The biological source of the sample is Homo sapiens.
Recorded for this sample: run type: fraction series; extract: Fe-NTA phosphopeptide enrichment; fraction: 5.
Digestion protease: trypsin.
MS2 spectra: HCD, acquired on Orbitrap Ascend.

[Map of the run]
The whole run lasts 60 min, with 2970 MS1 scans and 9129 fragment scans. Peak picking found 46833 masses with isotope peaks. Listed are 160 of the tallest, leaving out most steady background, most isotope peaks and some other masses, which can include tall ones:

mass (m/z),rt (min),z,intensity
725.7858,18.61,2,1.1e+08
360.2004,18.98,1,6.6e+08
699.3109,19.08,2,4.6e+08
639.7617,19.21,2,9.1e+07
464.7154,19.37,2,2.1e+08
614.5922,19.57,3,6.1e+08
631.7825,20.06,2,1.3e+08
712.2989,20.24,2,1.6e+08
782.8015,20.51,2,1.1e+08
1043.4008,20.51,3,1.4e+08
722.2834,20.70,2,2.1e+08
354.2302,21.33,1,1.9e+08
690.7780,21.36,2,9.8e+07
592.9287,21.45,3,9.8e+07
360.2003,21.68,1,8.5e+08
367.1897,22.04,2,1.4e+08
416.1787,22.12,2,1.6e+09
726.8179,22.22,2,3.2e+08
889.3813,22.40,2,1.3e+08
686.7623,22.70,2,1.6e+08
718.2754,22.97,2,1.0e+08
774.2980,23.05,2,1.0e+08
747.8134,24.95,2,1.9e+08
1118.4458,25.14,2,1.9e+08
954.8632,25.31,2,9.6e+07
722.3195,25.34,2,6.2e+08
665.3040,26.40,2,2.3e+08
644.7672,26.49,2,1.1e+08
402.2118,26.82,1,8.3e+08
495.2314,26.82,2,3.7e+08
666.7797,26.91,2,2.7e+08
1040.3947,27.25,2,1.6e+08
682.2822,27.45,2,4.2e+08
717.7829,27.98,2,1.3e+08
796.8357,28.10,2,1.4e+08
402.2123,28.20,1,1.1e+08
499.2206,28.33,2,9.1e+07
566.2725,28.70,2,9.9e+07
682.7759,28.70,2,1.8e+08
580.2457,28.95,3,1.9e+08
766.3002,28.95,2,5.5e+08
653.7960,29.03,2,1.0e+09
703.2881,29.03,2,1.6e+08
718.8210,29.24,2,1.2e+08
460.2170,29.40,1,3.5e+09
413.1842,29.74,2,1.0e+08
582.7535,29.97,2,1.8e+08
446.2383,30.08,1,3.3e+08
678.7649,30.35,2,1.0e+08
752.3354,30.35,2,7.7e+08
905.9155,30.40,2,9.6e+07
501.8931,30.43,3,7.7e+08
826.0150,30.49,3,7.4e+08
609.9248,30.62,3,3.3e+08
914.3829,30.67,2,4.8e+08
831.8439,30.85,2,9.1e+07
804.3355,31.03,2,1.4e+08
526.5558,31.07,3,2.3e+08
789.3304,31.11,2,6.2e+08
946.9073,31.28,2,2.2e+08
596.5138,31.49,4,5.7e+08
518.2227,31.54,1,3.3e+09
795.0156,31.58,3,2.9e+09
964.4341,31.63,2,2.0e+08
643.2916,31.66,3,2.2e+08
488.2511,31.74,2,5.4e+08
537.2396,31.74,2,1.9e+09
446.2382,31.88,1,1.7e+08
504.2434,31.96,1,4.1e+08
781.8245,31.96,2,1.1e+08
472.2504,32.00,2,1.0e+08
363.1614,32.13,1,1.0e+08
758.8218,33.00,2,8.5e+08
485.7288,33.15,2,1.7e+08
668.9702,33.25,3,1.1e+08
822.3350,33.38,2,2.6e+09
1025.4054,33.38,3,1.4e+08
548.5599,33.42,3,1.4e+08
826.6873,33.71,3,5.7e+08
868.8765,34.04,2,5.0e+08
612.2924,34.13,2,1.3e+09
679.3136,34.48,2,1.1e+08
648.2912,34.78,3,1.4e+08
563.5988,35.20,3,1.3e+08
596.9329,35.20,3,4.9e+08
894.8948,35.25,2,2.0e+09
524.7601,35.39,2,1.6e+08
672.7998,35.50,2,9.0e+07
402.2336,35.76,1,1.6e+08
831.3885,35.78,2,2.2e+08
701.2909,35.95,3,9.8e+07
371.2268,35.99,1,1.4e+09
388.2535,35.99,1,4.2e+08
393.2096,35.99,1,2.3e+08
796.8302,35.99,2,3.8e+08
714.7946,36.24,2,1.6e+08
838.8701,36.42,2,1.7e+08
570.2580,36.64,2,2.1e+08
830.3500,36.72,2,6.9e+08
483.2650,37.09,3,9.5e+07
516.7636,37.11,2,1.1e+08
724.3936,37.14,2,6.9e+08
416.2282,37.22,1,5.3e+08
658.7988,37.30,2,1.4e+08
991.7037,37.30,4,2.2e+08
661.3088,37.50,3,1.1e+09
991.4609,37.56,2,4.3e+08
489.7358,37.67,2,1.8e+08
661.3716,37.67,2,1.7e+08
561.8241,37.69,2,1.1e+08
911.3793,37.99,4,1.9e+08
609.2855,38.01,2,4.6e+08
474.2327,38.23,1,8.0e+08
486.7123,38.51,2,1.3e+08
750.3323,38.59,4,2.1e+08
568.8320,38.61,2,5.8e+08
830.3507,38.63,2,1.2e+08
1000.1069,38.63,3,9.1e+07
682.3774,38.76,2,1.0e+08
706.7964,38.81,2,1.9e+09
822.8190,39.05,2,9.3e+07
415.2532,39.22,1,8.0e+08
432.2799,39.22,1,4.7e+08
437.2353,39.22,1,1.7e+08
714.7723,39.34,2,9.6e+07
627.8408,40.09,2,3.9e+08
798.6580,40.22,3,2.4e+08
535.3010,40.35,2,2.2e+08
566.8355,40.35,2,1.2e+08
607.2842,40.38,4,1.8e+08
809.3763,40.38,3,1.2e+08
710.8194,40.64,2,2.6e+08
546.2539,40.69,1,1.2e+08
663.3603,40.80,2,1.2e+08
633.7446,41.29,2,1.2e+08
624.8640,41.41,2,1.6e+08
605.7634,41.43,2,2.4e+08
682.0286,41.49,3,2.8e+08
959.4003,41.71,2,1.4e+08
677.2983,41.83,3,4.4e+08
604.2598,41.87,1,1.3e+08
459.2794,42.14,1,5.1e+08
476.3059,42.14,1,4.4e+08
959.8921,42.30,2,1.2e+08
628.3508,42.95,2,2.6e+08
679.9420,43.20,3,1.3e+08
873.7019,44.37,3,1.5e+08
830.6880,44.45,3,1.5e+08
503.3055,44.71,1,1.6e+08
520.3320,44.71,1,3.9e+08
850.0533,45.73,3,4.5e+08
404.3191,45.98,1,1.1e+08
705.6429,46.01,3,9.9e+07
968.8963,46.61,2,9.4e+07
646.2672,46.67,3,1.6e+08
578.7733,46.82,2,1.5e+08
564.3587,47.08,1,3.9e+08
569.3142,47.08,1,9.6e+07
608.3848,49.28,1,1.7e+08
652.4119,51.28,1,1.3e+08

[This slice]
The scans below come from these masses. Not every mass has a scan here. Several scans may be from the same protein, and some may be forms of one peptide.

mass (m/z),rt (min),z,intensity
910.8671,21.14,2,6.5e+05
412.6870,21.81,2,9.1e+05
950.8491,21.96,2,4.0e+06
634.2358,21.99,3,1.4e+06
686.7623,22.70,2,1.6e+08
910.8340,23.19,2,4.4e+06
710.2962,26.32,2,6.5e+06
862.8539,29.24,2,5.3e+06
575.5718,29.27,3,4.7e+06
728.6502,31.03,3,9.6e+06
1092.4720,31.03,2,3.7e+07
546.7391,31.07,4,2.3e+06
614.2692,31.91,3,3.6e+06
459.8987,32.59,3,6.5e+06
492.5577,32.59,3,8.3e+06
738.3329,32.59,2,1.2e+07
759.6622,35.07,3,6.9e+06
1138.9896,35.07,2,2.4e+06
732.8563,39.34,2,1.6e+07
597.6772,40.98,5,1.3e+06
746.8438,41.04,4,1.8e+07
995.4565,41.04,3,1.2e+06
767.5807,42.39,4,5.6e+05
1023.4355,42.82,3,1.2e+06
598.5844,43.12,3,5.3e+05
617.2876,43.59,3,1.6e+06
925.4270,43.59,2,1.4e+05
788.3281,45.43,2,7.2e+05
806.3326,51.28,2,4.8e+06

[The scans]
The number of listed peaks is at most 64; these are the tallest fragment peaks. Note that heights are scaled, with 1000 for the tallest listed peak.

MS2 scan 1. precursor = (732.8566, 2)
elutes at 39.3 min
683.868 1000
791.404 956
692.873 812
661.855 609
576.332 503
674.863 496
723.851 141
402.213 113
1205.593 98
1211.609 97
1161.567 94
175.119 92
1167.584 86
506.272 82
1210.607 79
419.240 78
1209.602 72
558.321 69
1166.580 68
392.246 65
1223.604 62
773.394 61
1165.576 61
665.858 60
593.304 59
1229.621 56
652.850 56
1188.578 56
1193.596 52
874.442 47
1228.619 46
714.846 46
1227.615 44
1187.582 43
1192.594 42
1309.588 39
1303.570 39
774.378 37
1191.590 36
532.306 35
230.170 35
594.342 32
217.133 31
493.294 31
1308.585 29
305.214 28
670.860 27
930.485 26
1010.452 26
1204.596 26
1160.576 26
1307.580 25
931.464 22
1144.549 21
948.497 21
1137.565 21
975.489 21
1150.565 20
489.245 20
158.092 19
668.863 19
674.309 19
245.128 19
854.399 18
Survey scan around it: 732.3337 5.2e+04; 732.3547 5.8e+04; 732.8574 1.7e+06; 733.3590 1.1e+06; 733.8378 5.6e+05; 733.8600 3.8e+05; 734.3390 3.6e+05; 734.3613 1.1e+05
Peak assignments: 175.119 [y1] | 419.240 [y3] | 506.272 [y4] | 593.304 [y5] | 791.404 [y7] | 392.246 [b1] | 493.294 [b2] | 674.309 [b3] | 158.092 [y1-NH3] | 402.213 [y3-NH3] | 489.245 [y4-NH3] | 773.394 [y7-H2O] | 774.378 [y7-NH3] | 874.442 [y8-H3PO4] | 975.489 [y9-H3PO4] | 576.332 [b3-H3PO4] | 854.399 [b5-H2O] | 948.497 [b7-H3PO4] | 683.868 [precursor-H3PO4^2] | 723.851 [precursor-H2O^2] | 217.133 [internal PF-CO] | 245.128 [internal PF] | 305.214 [whole tag]
Top hit: (tmtpro)-STT(ph)PTSSPFR (confidence 99%)

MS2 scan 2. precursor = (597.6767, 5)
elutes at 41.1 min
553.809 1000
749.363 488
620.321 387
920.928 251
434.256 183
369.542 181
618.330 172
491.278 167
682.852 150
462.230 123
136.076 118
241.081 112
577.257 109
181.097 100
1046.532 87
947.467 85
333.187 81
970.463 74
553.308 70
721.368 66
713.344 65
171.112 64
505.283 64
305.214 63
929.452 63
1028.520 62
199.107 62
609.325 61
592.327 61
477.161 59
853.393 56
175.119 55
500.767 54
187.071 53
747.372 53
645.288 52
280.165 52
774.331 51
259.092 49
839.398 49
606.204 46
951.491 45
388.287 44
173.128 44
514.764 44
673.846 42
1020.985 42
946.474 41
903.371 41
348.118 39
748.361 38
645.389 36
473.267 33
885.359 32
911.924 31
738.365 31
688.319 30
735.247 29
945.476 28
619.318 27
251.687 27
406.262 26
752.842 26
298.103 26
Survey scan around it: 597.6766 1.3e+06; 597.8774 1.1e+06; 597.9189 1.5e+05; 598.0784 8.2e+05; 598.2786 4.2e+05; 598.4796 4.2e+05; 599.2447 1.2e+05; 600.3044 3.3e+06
Peak assignments: 175.119 [y1] | 333.187 [y3] | 462.230 [y4] | 577.257 [y5] | 505.283 [y6^2] | 553.809 [y7^2] | 369.542 [y7^3] | 618.330 [y8^2] | 682.852 [y9^2] | 747.372 [y10^2] | 434.256 [b1] | 491.278 [b2] | 620.321 [b3] | 749.363 [b4] | 947.467 [b6] | 1046.532 [b7] | 609.325 [y8-H2O^2] | 673.846 [y9-H2O^2] | 738.365 [y10-H2O^2] | 839.398 [y12-H3PO4^2] | 920.928 [y13-H3PO4^2] | 970.463 [y14-H3PO4^2] | 1020.985 [y15-H3PO4^2] | 473.267 [b2-H2O] | 929.452 [b6-H2O] | 1028.520 [b7-H2O] | 406.262 [a1] | 592.327 [a3] | 721.368 [a4] | 171.112 [internal PT-CO] | 181.097 [internal PT-H2O] | 187.071 [internal GE] | 199.107 [internal PT] | 241.081 [internal EE-H2O] | 259.092 [internal EE] | 645.389 [internal PK(tmtpro)D] | 136.076 [Y immonium] | 305.214 [whole tag]
Top hit: (tmtpro)-EGEEPTVYS(ph)DEEEPK(tmtpro)DESAR (confidence 99%)

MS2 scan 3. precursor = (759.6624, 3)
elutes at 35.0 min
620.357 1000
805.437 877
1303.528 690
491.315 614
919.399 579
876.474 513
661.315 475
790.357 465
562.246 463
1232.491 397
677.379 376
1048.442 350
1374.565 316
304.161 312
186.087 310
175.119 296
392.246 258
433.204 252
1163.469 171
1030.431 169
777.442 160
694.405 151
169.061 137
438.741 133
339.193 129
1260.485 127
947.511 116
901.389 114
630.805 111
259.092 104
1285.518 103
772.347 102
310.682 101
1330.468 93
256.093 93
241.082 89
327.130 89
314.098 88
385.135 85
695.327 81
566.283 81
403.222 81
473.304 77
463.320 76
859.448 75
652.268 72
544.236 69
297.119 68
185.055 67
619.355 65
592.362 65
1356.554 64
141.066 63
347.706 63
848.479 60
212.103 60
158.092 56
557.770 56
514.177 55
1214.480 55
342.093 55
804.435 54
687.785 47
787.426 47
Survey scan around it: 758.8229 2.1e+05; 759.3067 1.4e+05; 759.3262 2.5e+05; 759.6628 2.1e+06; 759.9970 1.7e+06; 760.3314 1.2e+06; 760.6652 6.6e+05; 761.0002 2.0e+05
Peak assignments: 175.119 [y1] | 304.161 [y2] | 433.204 [y3] | 562.246 [y4] | 661.315 [y5] | 790.357 [y6] | 919.399 [y7] | 1048.442 [y8] | 1163.469 [y9] | 1330.468 [y10] | 392.246 [b1] | 491.315 [b2] | 620.357 [b3] | 677.379 [b4] | 805.437 [b5] | 876.474 [b6] | 947.511 [b7] | 158.092 [y1-NH3] | 544.236 [y4-H2O] | 772.347 [y6-H2O] | 901.389 [y7-H2O] | 1030.431 [y8-H2O] | 1232.491 [y10-H3PO4] | 1303.528 [y11-H3PO4] | 652.268 [y11-H3PO4^2] | 1374.565 [y12-H3PO4] | 687.785 [y12-H3PO4^2] | 473.304 [b2-H2O] | 787.426 [b5-H2O] | 859.448 [b6-NH3] | 463.320 [a2] | 592.362 [a3] | 777.442 [a5] | 848.479 [a6] | 186.087 [internal GQ] | 241.082 [internal EE-H2O] | 259.092 [internal EE]
Top hit: (tmtpro)-SVEGQAAS(ph)DEEEVEEER (confidence 99%)

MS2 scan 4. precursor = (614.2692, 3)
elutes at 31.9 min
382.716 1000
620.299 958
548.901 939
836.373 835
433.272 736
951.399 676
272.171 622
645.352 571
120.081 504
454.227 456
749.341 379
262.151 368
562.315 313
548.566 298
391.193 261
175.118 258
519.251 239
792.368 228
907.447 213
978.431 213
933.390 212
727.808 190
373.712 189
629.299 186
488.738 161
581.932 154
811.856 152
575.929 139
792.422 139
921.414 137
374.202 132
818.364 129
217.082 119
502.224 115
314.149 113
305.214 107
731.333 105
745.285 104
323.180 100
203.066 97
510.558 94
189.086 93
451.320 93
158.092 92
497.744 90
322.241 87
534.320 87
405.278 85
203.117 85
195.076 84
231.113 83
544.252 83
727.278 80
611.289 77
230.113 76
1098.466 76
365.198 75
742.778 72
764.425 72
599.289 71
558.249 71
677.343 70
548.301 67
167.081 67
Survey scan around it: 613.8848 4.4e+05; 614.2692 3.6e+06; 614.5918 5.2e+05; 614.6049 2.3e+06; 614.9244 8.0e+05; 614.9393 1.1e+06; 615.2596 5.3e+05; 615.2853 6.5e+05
Peak assignments: 175.118 [y1] | 262.151 [y2] | 391.193 [y3] | 519.251 [y4] | 620.299 [y5] | 749.341 [y6] | 836.373 [y7] | 951.399 [y8] | 1098.466 [y9] | 433.272 [b1] | 562.315 [b2] | 158.092 [y1-NH3] | 502.224 [y4-NH3] | 731.333 [y6-H2O] | 818.364 [y7-H2O] | 933.390 [y8-H2O] | 645.352 [b3-H3PO4] | 792.422 [b4-H3PO4] | 907.447 [b5-H3PO4] | 405.278 [a1] | 534.320 [a2] | 189.086 [internal SE-CO] | 203.066 [internal DS] | 217.082 [internal SE] | 230.113 [internal TQ] | 120.081 [F immonium] | 305.214 [whole tag]
Top hit: (tmtpro)-QET(ph)FDSETQESR (confidence 99%)

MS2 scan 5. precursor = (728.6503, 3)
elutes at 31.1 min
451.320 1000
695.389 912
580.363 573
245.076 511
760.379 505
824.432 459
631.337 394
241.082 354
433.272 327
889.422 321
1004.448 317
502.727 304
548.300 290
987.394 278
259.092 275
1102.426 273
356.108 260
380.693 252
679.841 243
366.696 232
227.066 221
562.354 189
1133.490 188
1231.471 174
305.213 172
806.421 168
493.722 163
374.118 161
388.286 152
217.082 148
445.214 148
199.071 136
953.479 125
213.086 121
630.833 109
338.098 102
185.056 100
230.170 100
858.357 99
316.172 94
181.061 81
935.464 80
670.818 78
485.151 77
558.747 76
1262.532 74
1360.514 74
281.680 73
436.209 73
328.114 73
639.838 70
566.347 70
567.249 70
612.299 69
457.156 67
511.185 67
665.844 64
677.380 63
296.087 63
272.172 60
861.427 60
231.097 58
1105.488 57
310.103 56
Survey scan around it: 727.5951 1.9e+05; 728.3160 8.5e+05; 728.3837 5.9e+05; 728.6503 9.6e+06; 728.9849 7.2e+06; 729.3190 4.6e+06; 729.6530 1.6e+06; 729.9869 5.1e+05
Peak assignments: 451.320 [y1] | 580.363 [y2] | 695.389 [y3] | 824.432 [y4] | 953.479 [y5] | 433.272 [b1] | 548.300 [b2] | 858.357 [b4] | 987.394 [b5] | 1102.426 [b6] | 1231.471 [b7] | 1360.514 [b8] | 562.354 [y2-H2O] | 281.680 [y2-H2O^2] | 677.380 [y3-H2O] | 806.421 [y4-H2O] | 935.464 [y5-H2O] | 631.337 [b3-H3PO4] | 760.379 [b4-H3PO4] | 889.422 [b5-H3PO4] | 1004.448 [b6-H3PO4] | 1133.490 [b7-H3PO4] | 1262.532 [b8-H3PO4] | 217.082 [internal ED-CO] | 227.066 [internal ED-H2O] | 231.097 [internal EE-CO] | 241.082 [internal EE-H2O] | 245.076 [internal ED] | 259.092 [internal EE] | 356.108 [internal EED-H2O] | 374.118 [internal EED] | 305.213 [whole tag]
Top hit: (tmtpro)-QDT(ph)EEDEEEDEK(tmtpro) (confidence 99%)

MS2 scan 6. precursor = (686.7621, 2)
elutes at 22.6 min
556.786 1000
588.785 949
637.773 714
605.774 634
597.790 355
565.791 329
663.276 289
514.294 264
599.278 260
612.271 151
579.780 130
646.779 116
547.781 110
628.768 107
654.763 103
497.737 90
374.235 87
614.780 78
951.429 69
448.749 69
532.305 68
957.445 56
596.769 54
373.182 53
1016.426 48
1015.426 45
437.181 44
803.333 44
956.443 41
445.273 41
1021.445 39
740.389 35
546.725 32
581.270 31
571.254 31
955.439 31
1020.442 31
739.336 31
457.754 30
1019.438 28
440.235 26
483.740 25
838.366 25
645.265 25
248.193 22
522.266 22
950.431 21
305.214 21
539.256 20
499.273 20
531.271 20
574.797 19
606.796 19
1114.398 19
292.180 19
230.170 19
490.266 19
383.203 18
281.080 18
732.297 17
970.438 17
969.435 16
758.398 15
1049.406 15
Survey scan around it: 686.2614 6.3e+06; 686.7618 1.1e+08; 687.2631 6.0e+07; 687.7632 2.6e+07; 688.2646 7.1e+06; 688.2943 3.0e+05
Peak assignments: 281.080 [y2] | 437.181 [y3] | 663.276 [y5] | 546.725 [b6^2] | 373.182 [y3-CH4SO] | 599.278 [y5-CH4SO] | 645.265 [y5-H2O] | 732.297 [y6-H3PO4] | 803.333 [y7-H3PO4] | 445.273 [b2-H3PO4] | 612.271 [b3-H3PO4] | 838.366 [b5-H3PO4] | 497.737 [b6-H3PO4^2] | 571.254 [b7-H3PO4^2] | 637.773 [precursor-H3PO4^2] | 654.763 [precursor-CH4SO^2] | 383.203 [internal PER] | 305.214 [whole tag]
Top hit: (tmtpro)-S(ph)AS(ph)PERM(ox)D (confidence 99%)

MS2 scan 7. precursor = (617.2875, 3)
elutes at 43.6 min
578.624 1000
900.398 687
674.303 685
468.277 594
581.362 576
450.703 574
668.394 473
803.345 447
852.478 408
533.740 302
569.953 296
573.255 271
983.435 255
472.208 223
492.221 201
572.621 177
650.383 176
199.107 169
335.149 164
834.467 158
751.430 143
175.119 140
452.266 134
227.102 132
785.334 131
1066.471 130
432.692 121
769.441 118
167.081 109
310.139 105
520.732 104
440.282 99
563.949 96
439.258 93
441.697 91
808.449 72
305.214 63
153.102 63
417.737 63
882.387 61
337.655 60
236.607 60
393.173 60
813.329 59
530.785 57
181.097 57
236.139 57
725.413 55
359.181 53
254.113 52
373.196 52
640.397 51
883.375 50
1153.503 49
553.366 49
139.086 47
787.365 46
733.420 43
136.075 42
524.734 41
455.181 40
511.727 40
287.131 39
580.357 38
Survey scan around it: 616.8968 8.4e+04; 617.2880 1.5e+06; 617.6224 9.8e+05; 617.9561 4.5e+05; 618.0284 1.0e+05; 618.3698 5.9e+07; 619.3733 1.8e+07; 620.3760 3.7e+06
Peak assignments: 175.119 [y1] | 335.149 [y2] | 472.208 [y3] | 236.607 [y3^2] | 573.255 [y4] | 287.131 [y4^2] | 674.303 [y5] | 337.655 [y5^2] | 803.345 [y6] | 900.398 [y7] | 450.703 [y7^2] | 468.277 [b1] | 581.362 [b2] | 668.394 [b3] | 769.441 [b4] | 455.181 [y3-NH3] | 785.334 [y6-H2O] | 393.173 [y6-H2O^2] | 882.387 [y7-H2O] | 883.375 [y7-NH3] | 441.697 [y7-H2O^2] | 983.435 [y8-H3PO4] | 492.221 [y8-H3PO4^2] | 650.383 [b3-H2O] | 751.430 [b4-H2O] | 852.478 [b5-H3PO4] | 440.282 [a1] | 553.366 [a2] | 640.397 [a3] | 199.107 [internal PE-CO] | 227.102 [internal PE] | 136.075 [Y immonium] | 305.214 [whole tag]
Top hit: (tmtpro)-YLSTT(ph)PETTHC(cam)R (confidence 99%)

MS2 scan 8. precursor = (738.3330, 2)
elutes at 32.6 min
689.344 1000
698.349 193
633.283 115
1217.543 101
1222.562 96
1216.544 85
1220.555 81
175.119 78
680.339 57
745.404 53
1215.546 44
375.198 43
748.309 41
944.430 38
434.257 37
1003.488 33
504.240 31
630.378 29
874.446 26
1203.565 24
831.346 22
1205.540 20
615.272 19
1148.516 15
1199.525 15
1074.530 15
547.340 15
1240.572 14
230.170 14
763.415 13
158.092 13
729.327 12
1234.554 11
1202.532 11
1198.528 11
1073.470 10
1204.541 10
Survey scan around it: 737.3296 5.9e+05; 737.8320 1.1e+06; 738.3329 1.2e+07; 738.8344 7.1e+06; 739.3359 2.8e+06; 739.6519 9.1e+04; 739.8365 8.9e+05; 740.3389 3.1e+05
Peak assignments: 175.119 [y1] | 375.198 [y3] | 504.240 [y4] | 633.283 [y5] | 748.309 [y6] | 434.257 [b1] | 547.340 [b2] | 158.092 [y1-NH3] | 615.272 [y5-H2O] | 831.346 [y7-H3PO4] | 944.430 [y8-H3PO4] | 630.378 [b3-H3PO4] | 745.404 [b4-H3PO4] | 874.446 [b5-H3PO4] | 1003.488 [b6-H3PO4] | 1074.530 [b7-H3PO4] | 1203.565 [b8-H3PO4] | 689.344 [precursor-H3PO4^2] | 729.327 [precursor-H2O^2]
Top hit: (tmtpro)-ELT(ph)DEEAER (confidence 99%)

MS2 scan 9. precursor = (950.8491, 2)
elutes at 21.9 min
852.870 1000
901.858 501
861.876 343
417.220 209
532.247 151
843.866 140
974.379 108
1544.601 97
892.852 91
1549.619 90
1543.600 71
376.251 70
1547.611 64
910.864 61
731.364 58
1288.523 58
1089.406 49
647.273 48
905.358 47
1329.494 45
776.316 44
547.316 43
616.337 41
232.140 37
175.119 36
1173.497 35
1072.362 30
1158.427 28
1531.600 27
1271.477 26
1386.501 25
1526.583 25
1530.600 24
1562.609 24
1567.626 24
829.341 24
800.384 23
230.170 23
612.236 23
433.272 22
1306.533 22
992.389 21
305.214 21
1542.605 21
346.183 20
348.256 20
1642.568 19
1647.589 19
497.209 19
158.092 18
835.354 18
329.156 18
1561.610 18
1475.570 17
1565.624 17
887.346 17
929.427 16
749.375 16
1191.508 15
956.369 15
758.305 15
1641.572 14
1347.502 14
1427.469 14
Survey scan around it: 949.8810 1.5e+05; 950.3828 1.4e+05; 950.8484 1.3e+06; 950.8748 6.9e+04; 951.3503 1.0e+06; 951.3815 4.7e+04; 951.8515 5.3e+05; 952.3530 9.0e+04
Peak assignments: 175.119 [y1] | 232.140 [y2] | 346.183 [y3] | 417.220 [y4] | 532.247 [y5] | 647.273 [y6] | 776.316 [y7] | 905.358 [y8] | 1072.362 [y9] | 376.251 [b1] | 433.272 [b2] | 547.316 [b3] | 829.341 [b5] | 158.092 [y1-NH3] | 329.156 [y3-NH3] | 758.305 [y7-H2O] | 887.346 [y8-H2O] | 974.379 [y9-H3PO4] | 1089.406 [y10-H3PO4] | 1427.469 [y13-H3PO4] | 616.337 [b4-H3PO4] | 731.364 [b5-H3PO4] | 1271.477 [b9-H3PO4] | 1386.501 [b10-H3PO4] | 348.256 [a1] | 901.858 [precursor-H3PO4^2] | 305.214 [whole tag]
Top hit: (tmtpro)-AGNS(ph)DS(ph)EEDDANGR (confidence 99%)

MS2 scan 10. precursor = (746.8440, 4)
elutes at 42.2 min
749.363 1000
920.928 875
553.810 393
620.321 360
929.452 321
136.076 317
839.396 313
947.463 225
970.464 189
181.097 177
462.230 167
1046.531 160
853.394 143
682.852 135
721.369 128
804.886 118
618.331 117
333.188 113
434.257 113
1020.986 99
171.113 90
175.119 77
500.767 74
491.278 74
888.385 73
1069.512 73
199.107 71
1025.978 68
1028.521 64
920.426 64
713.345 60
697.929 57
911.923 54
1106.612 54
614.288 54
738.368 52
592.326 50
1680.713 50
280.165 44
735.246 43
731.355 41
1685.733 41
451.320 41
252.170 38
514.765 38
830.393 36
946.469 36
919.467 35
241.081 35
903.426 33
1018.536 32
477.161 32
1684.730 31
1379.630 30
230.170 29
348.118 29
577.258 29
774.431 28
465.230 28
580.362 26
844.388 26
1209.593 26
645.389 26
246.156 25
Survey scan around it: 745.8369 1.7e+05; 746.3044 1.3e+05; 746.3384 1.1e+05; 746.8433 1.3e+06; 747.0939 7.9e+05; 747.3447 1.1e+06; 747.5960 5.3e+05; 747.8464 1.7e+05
Same neutral mass as scan 2, in a different charge state. The peaks in common include that scan's b7, y1, y3, y4, y5, y7^2, y8^2 and y9^2.
Peak assignments: 175.119 [y1] | 246.156 [y2] | 333.188 [y3] | 462.230 [y4] | 577.258 [y5] | 1106.612 [y7] | 553.810 [y7^2] | 618.331 [y8^2] | 682.852 [y9^2] | 804.886 [y11^2] | 888.385 [y12^2] | 434.257 [b1] | 491.278 [b2] | 620.321 [b3] | 749.363 [b4] | 947.463 [b6] | 1046.531 [b7] | 1209.593 [b8] | 738.368 [y10-H2O^2] | 839.396 [y12-H3PO4^2] | 920.928 [y13-H3PO4^2] | 970.464 [y14-H3PO4^2] | 1020.986 [y15-H3PO4^2] | 1069.512 [y16-H3PO4^2] | 731.355 [b4-H2O] | 929.452 [b6-H2O] | 1028.521 [b7-H2O] | 592.326 [a3] | 721.369 [a4] | 919.467 [a6] | 1018.536 [a7] | 171.113 [internal PT-CO] | 181.097 [internal PT-H2O] | 199.107 [internal PT] | 645.389 [internal PK(tmtpro)D] | 774.431 [internal EPK(tmtpro)D] | 136.076 [Y immonium]
Top hit: (tmtpro)-EGEEPTVYS(ph)DEEEPK(tmtpro)DESAR (confidence 99%)

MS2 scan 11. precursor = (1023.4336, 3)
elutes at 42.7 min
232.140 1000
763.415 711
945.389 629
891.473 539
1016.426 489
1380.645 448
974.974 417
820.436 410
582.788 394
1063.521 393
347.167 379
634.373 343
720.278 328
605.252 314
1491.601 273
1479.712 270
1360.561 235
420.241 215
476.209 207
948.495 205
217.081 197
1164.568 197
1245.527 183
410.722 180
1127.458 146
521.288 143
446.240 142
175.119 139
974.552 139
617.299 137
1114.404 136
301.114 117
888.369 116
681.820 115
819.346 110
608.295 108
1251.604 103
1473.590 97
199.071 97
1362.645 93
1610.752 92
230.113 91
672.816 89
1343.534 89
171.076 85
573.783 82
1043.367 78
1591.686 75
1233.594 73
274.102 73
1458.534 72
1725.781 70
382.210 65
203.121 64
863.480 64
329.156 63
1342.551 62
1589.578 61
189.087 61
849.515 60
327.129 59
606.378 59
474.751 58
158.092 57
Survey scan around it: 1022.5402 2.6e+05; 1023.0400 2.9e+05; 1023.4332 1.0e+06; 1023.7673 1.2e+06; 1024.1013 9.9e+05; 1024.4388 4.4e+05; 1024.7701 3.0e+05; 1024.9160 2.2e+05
Peak assignments: 175.119 [y1] | 232.140 [y2] | 347.167 [y3] | 476.209 [y4] | 605.252 [y5] | 720.278 [y6] | 819.346 [y7] | 1043.367 [y9] | 1114.404 [y10] | 1458.534 [y13] | 1589.578 [y14] | 420.241 [b1] | 521.288 [b2] | 634.373 [b3] | 763.415 [b4] | 820.436 [b5] | 891.473 [b6] | 948.495 [b7] | 1063.521 [b8] | 1164.568 [b9] | 1251.604 [b10] | 1380.645 [b11] | 1479.712 [b12] | 1610.752 [b13] | 1725.781 [b14] | 158.092 [y1-NH3] | 329.156 [y3-H2O] | 888.369 [y8-H3PO4] | 945.389 [y9-H3PO4] | 1016.426 [y10-H3PO4] | 1245.527 [y12-H3PO4] | 1360.561 [y13-H3PO4] | 1491.601 [y14-H3PO4] | 1233.594 [b10-H2O] | 1362.645 [b11-H2O] | 606.378 [a3] | 863.480 [a6] | 171.076 [internal TS-H2O] | 189.087 [internal TS] | 199.071 [internal DT-H2O] | 217.081 [internal DT] | 230.113 [internal TQ] | 274.102 [internal GDT] | 301.114 [internal GAGD]
Top hit: (tmtpro)-DTLEGAGDTSEVMDTQAGS(ph)VDEEN(deam)GR (confidence 90%)

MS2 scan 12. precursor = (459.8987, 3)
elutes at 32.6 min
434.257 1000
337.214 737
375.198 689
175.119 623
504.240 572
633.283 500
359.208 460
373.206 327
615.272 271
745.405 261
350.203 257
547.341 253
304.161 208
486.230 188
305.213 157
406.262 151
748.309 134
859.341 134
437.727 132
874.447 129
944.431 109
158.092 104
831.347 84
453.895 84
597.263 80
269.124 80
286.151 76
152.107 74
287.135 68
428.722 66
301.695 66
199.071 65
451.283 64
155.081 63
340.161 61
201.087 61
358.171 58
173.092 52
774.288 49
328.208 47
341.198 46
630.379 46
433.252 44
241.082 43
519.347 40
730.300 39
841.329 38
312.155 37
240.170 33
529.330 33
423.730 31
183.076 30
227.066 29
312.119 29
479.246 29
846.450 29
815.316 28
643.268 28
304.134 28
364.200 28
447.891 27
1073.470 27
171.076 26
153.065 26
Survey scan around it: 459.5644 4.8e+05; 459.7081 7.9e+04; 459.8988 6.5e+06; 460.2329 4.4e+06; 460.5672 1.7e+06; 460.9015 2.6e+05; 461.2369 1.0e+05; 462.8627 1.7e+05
Compared with scan 8, this peptide measures about 97.98 Da lighter. Recurring here: scan 8's b1, b2, y1, y3, y4, y5 and y6.
Peak assignments: 175.119 [y1] | 304.161 [y2] | 375.198 [y3] | 504.240 [y4] | 633.283 [y5] | 748.309 [y6] | 831.347 [y7] | 944.431 [y8] | 434.257 [b1] | 547.341 [b2] | 630.379 [b3] | 745.405 [b4] | 874.447 [b5] | 158.092 [y1-NH3] | 286.151 [y2-H2O] | 287.135 [y2-NH3] | 358.171 [y3-NH3] | 486.230 [y4-H2O] | 615.272 [y5-H2O] | 730.300 [y6-H2O] | 529.330 [b2-H2O] | 406.262 [a1] | 519.347 [a2] | 846.450 [a5] | 453.895 [precursor-H2O^3] | 171.076 [internal T(-h2o)D-CO] | 173.092 [internal EA-CO] | 183.076 [internal EA-H2O] | 199.071 [internal T(-h2o)D] | 201.087 [internal EA] | 312.155 [internal LT(-h2o)D] | 305.213 [whole tag]
Top hit: (tmtpro)-ELT(-h2o)DEEAER (confidence 90%)

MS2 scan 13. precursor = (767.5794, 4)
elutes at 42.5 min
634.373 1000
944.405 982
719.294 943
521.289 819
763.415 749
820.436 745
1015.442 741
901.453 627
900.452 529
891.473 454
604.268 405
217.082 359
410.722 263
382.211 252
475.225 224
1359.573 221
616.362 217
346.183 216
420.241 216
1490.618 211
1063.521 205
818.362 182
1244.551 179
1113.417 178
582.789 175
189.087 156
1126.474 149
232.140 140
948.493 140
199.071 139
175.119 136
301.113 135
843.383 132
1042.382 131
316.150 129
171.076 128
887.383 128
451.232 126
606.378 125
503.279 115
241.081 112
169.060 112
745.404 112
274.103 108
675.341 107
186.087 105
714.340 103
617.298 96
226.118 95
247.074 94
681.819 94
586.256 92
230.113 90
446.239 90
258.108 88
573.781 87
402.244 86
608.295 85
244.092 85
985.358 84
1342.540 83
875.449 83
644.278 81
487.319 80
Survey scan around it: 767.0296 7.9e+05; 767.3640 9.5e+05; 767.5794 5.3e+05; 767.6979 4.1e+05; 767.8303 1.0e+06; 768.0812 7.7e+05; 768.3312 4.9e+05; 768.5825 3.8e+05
Relative to scan 11, this peptide measures about 0.99 Da lighter. Recurring here: that scan's b3, b4, b5, b6, b7, b8, y1 and y2. Shifted by that mass: that scan's y3 to 346.183, y4 to 475.225, y5 to 604.268, y6 to 719.294, y7 to 818.362.
Peak assignments: 175.119 [y1] | 232.140 [y2] | 346.183 [y3] | 475.225 [y4] | 604.268 [y5] | 719.294 [y6] | 818.362 [y7] | 985.358 [y8] | 1042.382 [y9] | 1113.417 [y10] | 420.241 [b1] | 521.289 [b2] | 634.373 [b3] | 763.415 [b4] | 820.436 [b5] | 891.473 [b6] | 948.493 [b7] | 1063.521 [b8] | 586.256 [y5-H2O] | 887.383 [y8-H3PO4] | 944.405 [y9-H3PO4] | 1015.442 [y10-H3PO4] | 1244.551 [y12-H3PO4] | 1359.573 [y13-H3PO4] | 1490.618 [y14-H3PO4] | 503.279 [b2-H2O] | 616.362 [b3-H2O] | 745.404 [b4-H2O] | 606.378 [a3] | 171.076 [internal TS-H2O] | 186.087 [internal GAG] | 189.087 [internal TS] | 199.071 [internal DT-H2O] | 217.082 [internal DT] | 230.113 [internal TQ] | 244.092 [internal EN] | 247.074 [internal MD] | 258.108 [internal EGA] | 274.103 [internal GDT] | 301.113 [internal ENG] | 316.150 [internal SEV]
Top hit: (tmtpro)-DTLEGAGDTSEVMDTQAGS(ph)VDEENGR (confidence 99%)

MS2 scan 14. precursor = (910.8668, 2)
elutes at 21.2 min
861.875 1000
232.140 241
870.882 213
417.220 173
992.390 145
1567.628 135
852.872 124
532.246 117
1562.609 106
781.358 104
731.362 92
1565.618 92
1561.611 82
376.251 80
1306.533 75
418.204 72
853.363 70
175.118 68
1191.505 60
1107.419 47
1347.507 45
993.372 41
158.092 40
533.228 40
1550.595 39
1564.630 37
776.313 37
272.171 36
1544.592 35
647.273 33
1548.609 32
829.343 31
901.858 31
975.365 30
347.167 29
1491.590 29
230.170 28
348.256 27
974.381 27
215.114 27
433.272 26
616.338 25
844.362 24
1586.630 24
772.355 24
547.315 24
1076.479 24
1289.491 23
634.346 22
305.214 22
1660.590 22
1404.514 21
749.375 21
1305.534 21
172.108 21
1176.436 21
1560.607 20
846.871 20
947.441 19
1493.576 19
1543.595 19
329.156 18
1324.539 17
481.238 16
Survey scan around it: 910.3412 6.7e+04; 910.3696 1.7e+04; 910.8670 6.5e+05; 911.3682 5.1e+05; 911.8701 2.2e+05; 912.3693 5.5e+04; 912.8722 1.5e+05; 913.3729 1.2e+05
Compared with scan 9, this peptide measures about 79.96 Da lighter. Shared peaks include scan 9's b3, b5, y1, y2, y4, y5, y6 and y7. Shifted by that mass: that scan's y9 to 992.390.
Peak assignments: 175.118 [y1] | 232.140 [y2] | 417.220 [y4] | 532.246 [y5] | 647.273 [y6] | 776.313 [y7] | 992.390 [y9] | 1107.419 [y10] | 376.251 [b1] | 433.272 [b2] | 547.315 [b3] | 829.343 [b5] | 1289.491 [b9] | 1404.514 [b10] | 158.092 [y1-NH3] | 215.114 [y2-NH3] | 329.156 [y3-NH3] | 974.381 [y9-H2O] | 975.365 [y9-NH3] | 1176.436 [y11-H3PO4] | 1347.507 [y13-H3PO4] | 616.338 [b4-H3PO4] | 731.362 [b5-H3PO4] | 947.441 [b7-H3PO4] | 1076.479 [b8-H3PO4] | 1191.505 [b9-H3PO4] | 1306.533 [b10-H3PO4] | 348.256 [a1] | 861.875 [precursor-H3PO4^2] | 901.858 [precursor-H2O^2] | 305.214 [whole tag]
Top hit: (tmtpro)-AGNS(ph)DSEEDDANGR (confidence 99%)

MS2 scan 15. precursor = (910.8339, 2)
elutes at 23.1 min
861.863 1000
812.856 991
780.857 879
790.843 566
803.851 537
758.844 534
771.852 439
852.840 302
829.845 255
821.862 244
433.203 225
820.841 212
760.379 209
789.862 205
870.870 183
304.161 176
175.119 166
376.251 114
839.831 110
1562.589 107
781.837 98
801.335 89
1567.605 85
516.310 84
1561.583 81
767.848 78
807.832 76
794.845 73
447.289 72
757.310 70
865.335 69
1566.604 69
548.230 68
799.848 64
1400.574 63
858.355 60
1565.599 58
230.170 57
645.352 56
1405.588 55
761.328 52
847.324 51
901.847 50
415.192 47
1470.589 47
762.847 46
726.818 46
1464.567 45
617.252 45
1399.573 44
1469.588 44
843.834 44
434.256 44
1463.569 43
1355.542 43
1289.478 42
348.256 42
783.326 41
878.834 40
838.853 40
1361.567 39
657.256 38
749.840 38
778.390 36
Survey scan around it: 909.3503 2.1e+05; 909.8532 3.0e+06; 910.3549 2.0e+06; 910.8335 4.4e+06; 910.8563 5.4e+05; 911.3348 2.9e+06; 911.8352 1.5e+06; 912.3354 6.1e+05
Peak assignments: 175.119 [y1] | 304.161 [y2] | 433.203 [y3] | 548.230 [y4] | 376.251 [b1] | 447.289 [b2] | 858.355 [b5] | 415.192 [y3-H2O] | 617.252 [y5-H3PO4] | 865.335 [y7-H3PO4] | 516.310 [b3-H3PO4] | 645.352 [b4-H3PO4] | 760.379 [b5-H3PO4] | 348.256 [a1] | 878.834 [precursor-CH4SO^2]
Top hit: (tmtpro)-AAS(ph)EDM(ox)TS(ph)DEER (confidence 90%); else (tmtpro)-AAS(ph)EDM(ox)T(ph)SDEER (confidence 5%)
These differ only in where the modification sits.

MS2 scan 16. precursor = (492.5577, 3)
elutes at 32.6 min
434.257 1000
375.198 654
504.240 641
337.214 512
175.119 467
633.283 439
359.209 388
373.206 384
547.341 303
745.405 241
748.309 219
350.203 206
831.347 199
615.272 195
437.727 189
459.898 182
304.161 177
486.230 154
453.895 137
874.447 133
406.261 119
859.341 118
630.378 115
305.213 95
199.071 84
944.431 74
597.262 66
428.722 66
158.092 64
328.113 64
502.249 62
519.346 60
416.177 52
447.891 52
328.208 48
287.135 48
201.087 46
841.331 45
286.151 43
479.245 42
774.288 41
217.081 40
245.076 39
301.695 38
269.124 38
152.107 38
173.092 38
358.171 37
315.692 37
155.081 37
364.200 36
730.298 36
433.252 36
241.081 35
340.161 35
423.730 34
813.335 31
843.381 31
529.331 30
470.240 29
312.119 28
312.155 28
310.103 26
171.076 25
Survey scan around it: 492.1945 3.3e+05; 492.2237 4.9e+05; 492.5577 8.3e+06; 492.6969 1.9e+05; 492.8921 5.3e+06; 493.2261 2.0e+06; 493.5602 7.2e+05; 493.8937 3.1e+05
Same neutral mass as scan 8, at another charge and at about the same time. Recurring here: scan 8's b1, b2, y1, y3, y4, y5 and y6.
Peak assignments: 175.119 [y1] | 304.161 [y2] | 375.198 [y3] | 504.240 [y4] | 633.283 [y5] | 748.309 [y6] | 434.257 [b1] | 547.341 [b2] | 843.381 [b4] | 158.092 [y1-NH3] | 286.151 [y2-H2O] | 287.135 [y2-NH3] | 358.171 [y3-NH3] | 486.230 [y4-H2O] | 615.272 [y5-H2O] | 730.298 [y6-H2O] | 831.347 [y7-H3PO4] | 416.177 [y7-H3PO4^2] | 944.431 [y8-H3PO4] | 529.331 [b2-H2O] | 630.378 [b3-H3PO4] | 745.405 [b4-H3PO4] | 874.447 [b5-H3PO4] | 406.261 [a1] | 519.346 [a2] | 459.898 [precursor-H3PO4^3] | 173.092 [internal EA-CO] | 201.087 [internal EA] | 217.081 [internal DE-CO] | 245.076 [internal DE] | 305.213 [whole tag]
Top hit: (tmtpro)-ELT(ph)DEEAER (confidence 99%)

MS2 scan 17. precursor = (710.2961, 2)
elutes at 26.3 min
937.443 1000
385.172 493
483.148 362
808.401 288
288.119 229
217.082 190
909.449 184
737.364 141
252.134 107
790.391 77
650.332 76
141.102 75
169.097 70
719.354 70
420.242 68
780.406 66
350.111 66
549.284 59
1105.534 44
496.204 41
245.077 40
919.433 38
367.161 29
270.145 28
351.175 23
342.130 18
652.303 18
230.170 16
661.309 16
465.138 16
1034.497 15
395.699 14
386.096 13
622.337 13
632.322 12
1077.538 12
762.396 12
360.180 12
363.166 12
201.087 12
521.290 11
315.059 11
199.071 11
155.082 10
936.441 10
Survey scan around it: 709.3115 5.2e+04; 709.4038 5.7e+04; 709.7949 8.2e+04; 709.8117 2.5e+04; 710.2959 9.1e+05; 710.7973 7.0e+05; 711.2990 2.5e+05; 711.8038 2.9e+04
Peak assignments: 315.059 [y2] | 386.096 [y3] | 483.148 [y4] | 420.242 [b1] | 549.284 [b2] | 650.332 [b3] | 737.364 [b4] | 808.401 [b5] | 937.443 [b6] | 1034.497 [b7] | 1105.534 [b8] | 217.082 [y2-H3PO4] | 288.119 [y3-H3PO4] | 385.172 [y4-H3PO4] | 465.138 [y4-H2O] | 632.322 [b3-H2O] | 719.354 [b4-H2O] | 790.391 [b5-H2O] | 919.433 [b6-H2O] | 521.290 [a2] | 622.337 [a3] | 780.406 [a5] | 909.449 [a6] | 1077.538 [a8] | 661.309 [precursor-H3PO4^2] | 141.102 [internal PA-CO] | 169.097 [internal PA] | 201.087 [internal AE] | 350.111 [internal PAT(ph)]
Top hit: (tmtpro)-DETSAEPAT(ph)D (confidence 99%)

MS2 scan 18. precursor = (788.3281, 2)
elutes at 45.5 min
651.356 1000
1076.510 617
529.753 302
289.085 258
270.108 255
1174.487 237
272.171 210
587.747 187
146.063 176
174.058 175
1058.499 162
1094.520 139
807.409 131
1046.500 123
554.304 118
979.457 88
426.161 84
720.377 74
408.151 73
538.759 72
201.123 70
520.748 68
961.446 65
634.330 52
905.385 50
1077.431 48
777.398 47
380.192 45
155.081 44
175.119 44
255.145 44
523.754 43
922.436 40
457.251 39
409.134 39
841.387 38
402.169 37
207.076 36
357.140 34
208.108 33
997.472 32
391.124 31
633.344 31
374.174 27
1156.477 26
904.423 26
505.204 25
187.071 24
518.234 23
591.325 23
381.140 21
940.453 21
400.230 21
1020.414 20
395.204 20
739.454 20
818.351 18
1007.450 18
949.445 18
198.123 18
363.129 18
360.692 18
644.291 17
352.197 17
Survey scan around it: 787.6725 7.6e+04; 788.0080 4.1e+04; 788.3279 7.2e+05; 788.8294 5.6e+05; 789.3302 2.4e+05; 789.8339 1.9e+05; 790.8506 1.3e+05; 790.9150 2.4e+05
Peak assignments: 175.119 [y1] | 272.171 [y2] | 400.230 [y3] | 457.251 [y4] | 554.304 [y5] | 651.356 [y6] | 818.351 [y7] | 905.385 [y8] | 1020.414 [y9] | 1077.431 [y10] | 1174.487 [y11] | 587.747 [y11^2] | 644.291 [y12^2] | 174.058 [b1] | 289.085 [b2] | 402.169 [b3] | 255.145 [y2-NH3] | 634.330 [y6-NH3] | 720.377 [y7-H3PO4] | 360.692 [y7-H3PO4^2] | 807.409 [y8-H3PO4] | 922.436 [y9-H3PO4] | 979.457 [y10-H3PO4] | 1076.510 [y11-H3PO4] | 1156.477 [y11-H2O] | 538.759 [y11-H3PO4^2] | 146.063 [a1] | 374.174 [a3] | 155.081 [internal PG] | 270.108 [internal PGD] | 357.140 [internal PGDS] | 380.192 [internal PPGQ]
Top hit: (ac)-MDLPGDSS(ph)PPGQPR (confidence 99%)

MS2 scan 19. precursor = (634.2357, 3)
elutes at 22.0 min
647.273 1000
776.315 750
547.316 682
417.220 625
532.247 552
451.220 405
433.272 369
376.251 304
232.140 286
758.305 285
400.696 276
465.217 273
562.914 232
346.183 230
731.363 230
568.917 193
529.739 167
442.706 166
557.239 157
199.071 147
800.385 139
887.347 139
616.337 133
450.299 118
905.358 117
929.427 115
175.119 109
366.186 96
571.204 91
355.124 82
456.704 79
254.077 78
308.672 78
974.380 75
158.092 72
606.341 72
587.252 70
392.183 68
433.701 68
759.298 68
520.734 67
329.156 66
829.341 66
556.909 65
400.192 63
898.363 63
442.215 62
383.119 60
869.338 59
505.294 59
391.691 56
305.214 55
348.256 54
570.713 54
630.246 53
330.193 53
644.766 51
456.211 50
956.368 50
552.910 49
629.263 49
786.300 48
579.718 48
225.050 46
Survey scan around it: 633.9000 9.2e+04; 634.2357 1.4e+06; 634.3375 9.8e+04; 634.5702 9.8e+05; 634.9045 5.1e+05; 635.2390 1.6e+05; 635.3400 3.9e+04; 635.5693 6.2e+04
Same neutral mass as scan 9, at another charge and at about the same time. Shared peaks include scan 9's y1, y2, y3, y4, y5, y6, y7 and y8.
Peak assignments: 175.119 [y1] | 232.140 [y2] | 346.183 [y3] | 417.220 [y4] | 532.247 [y5] | 647.273 [y6] | 776.315 [y7] | 905.358 [y8] | 376.251 [b1] | 433.272 [b2] | 547.316 [b3] | 829.341 [b5] | 158.092 [y1-NH3] | 329.156 [y3-NH3] | 400.192 [y4-NH3] | 629.263 [y6-H2O] | 630.246 [y6-NH3] | 758.305 [y7-H2O] | 887.347 [y8-H2O] | 974.380 [y9-H3PO4] | 616.337 [b4-H3PO4] | 731.363 [b5-H3PO4] | 898.363 [b6-H3PO4] | 348.256 [a1] | 305.214 [whole tag]
Top hit: (tmtpro)-AGNS(ph)DS(ph)EEDDANGR (confidence 99%)

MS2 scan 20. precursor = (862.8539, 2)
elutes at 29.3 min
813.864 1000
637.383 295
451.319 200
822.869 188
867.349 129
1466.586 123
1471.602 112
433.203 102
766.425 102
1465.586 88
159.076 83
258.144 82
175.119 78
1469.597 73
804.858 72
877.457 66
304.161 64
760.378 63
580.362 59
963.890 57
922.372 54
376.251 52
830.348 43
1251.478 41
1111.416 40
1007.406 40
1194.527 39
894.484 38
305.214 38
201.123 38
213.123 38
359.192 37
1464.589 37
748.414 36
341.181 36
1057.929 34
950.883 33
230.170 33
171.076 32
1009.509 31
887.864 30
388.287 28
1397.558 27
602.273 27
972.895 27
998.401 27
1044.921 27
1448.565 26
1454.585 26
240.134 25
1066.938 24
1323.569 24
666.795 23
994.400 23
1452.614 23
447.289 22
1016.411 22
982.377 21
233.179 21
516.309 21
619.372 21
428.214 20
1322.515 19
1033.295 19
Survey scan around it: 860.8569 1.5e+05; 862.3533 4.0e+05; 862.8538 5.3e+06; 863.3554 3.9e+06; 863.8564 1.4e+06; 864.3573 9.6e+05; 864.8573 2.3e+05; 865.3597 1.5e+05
Relative to scan 15, this peptide measures about 95.96 Da lighter. Shared peaks include scan 15's b1, b2, y1, y2 and y3.
Peak assignments: 175.119 [y1] | 304.161 [y2] | 433.203 [y3] | 867.349 [y7] | 982.377 [y8] | 1111.416 [y9] | 376.251 [b1] | 447.289 [b2] | 1251.478 [y11-H3PO4] | 516.309 [b3-H3PO4] | 760.378 [b5-H3PO4] | 1194.527 [b9-H3PO4] | 1323.569 [b10-H3PO4] | 1452.614 [b11-H3PO4] | 813.864 [precursor-H3PO4^2] | 305.214 [whole tag]
Top hit: (tmtpro)-AAS(ph)EDMTSDEER (confidence 99%)

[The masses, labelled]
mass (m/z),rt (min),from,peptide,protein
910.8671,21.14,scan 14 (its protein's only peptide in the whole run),(tmtpro)-AGNS(ph)DSEEDDANGR,WASHC2A (or a close relative) (rests on one peptide)
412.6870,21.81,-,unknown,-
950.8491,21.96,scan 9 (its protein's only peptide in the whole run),(tmtpro)-AGNS(ph)DS(ph)EEDDANGR,WASHC2A (or a close relative) (rests on one peptide)
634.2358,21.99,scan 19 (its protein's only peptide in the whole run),(tmtpro)-AGNS(ph)DS(ph)EEDDANGR,WASHC2A (or a close relative) (rests on one peptide)
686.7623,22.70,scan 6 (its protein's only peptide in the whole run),(tmtpro)-S(ph)AS(ph)PERM(ox)D,SRSF7 (rests on one peptide)
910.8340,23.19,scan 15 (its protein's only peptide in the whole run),(tmtpro)-AAS(ph)EDM(ox)TS(ph)DEER (site uncertain),CIC (rests on one peptide)
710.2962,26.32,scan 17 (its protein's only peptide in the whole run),(tmtpro)-DETSAEPAT(ph)D,FNTB (rests on one peptide)
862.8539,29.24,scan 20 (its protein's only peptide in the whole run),(tmtpro)-AAS(ph)EDMTSDEER,CIC (rests on one peptide)
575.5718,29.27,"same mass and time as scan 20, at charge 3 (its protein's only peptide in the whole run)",(tmtpro)-AAS(ph)EDMTSDEER,CIC (rests on one peptide)
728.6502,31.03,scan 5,(tmtpro)-QDT(ph)EEDEEEDEK(tmtpro),NUDC
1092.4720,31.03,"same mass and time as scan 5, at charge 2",(tmtpro)-QDT(ph)EEDEEEDEK(tmtpro),NUDC
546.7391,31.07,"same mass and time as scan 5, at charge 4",(tmtpro)-QDT(ph)EEDEEEDEK(tmtpro),NUDC
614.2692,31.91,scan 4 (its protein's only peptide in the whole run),(tmtpro)-QET(ph)FDSETQESR,CACNB2 (rests on one peptide)
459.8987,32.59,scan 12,(tmtpro)-ELT(-h2o)DEEAER,NUDC
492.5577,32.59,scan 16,(tmtpro)-ELT(ph)DEEAER,NUDC
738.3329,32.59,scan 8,(tmtpro)-ELT(ph)DEEAER,NUDC
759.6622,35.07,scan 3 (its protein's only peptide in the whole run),(tmtpro)-SVEGQAAS(ph)DEEEVEEER,EFCC1 (rests on one peptide)
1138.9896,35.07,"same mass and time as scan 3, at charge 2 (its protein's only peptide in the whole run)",(tmtpro)-SVEGQAAS(ph)DEEEVEEER,EFCC1 (rests on one peptide)
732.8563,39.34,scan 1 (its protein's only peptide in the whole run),(tmtpro)-STT(ph)PTSSPFR,PRRC2C (rests on one peptide)
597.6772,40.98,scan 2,(tmtpro)-EGEEPTVYS(ph)DEEEPK(tmtpro)DESAR,PGRMC1
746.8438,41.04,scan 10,(tmtpro)-EGEEPTVYS(ph)DEEEPK(tmtpro)DESAR,PGRMC1
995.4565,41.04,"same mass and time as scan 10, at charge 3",(tmtpro)-EGEEPTVYS(ph)DEEEPK(tmtpro)DESAR,PGRMC1
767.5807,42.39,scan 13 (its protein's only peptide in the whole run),(tmtpro)-DTLEGAGDTSEVMDTQAGS(ph)VDEENGR,ASH2L (rests on one peptide)
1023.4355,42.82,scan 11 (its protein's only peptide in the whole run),(tmtpro)-DTLEGAGDTSEVMDTQAGS(ph)VDEEN(deam)GR,ASH2L (rests on one peptide)
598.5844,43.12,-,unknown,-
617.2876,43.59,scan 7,(tmtpro)-YLSTT(ph)PETTHC(cam)R,ZBTB20
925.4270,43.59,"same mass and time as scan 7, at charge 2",(tmtpro)-YLSTT(ph)PETTHC(cam)R,ZBTB20
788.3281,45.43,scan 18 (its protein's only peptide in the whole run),(ac)-MDLPGDSS(ph)PPGQPR,PRR14 (rests on one peptide)
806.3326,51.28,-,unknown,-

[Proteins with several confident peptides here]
- Scans 5, 8, 12 and 16: 2 peptides of Nuclear migration protein nudC (NUDC, Q9Y266). These scans cover residues 106-114 and 143-154 of its 331 residues.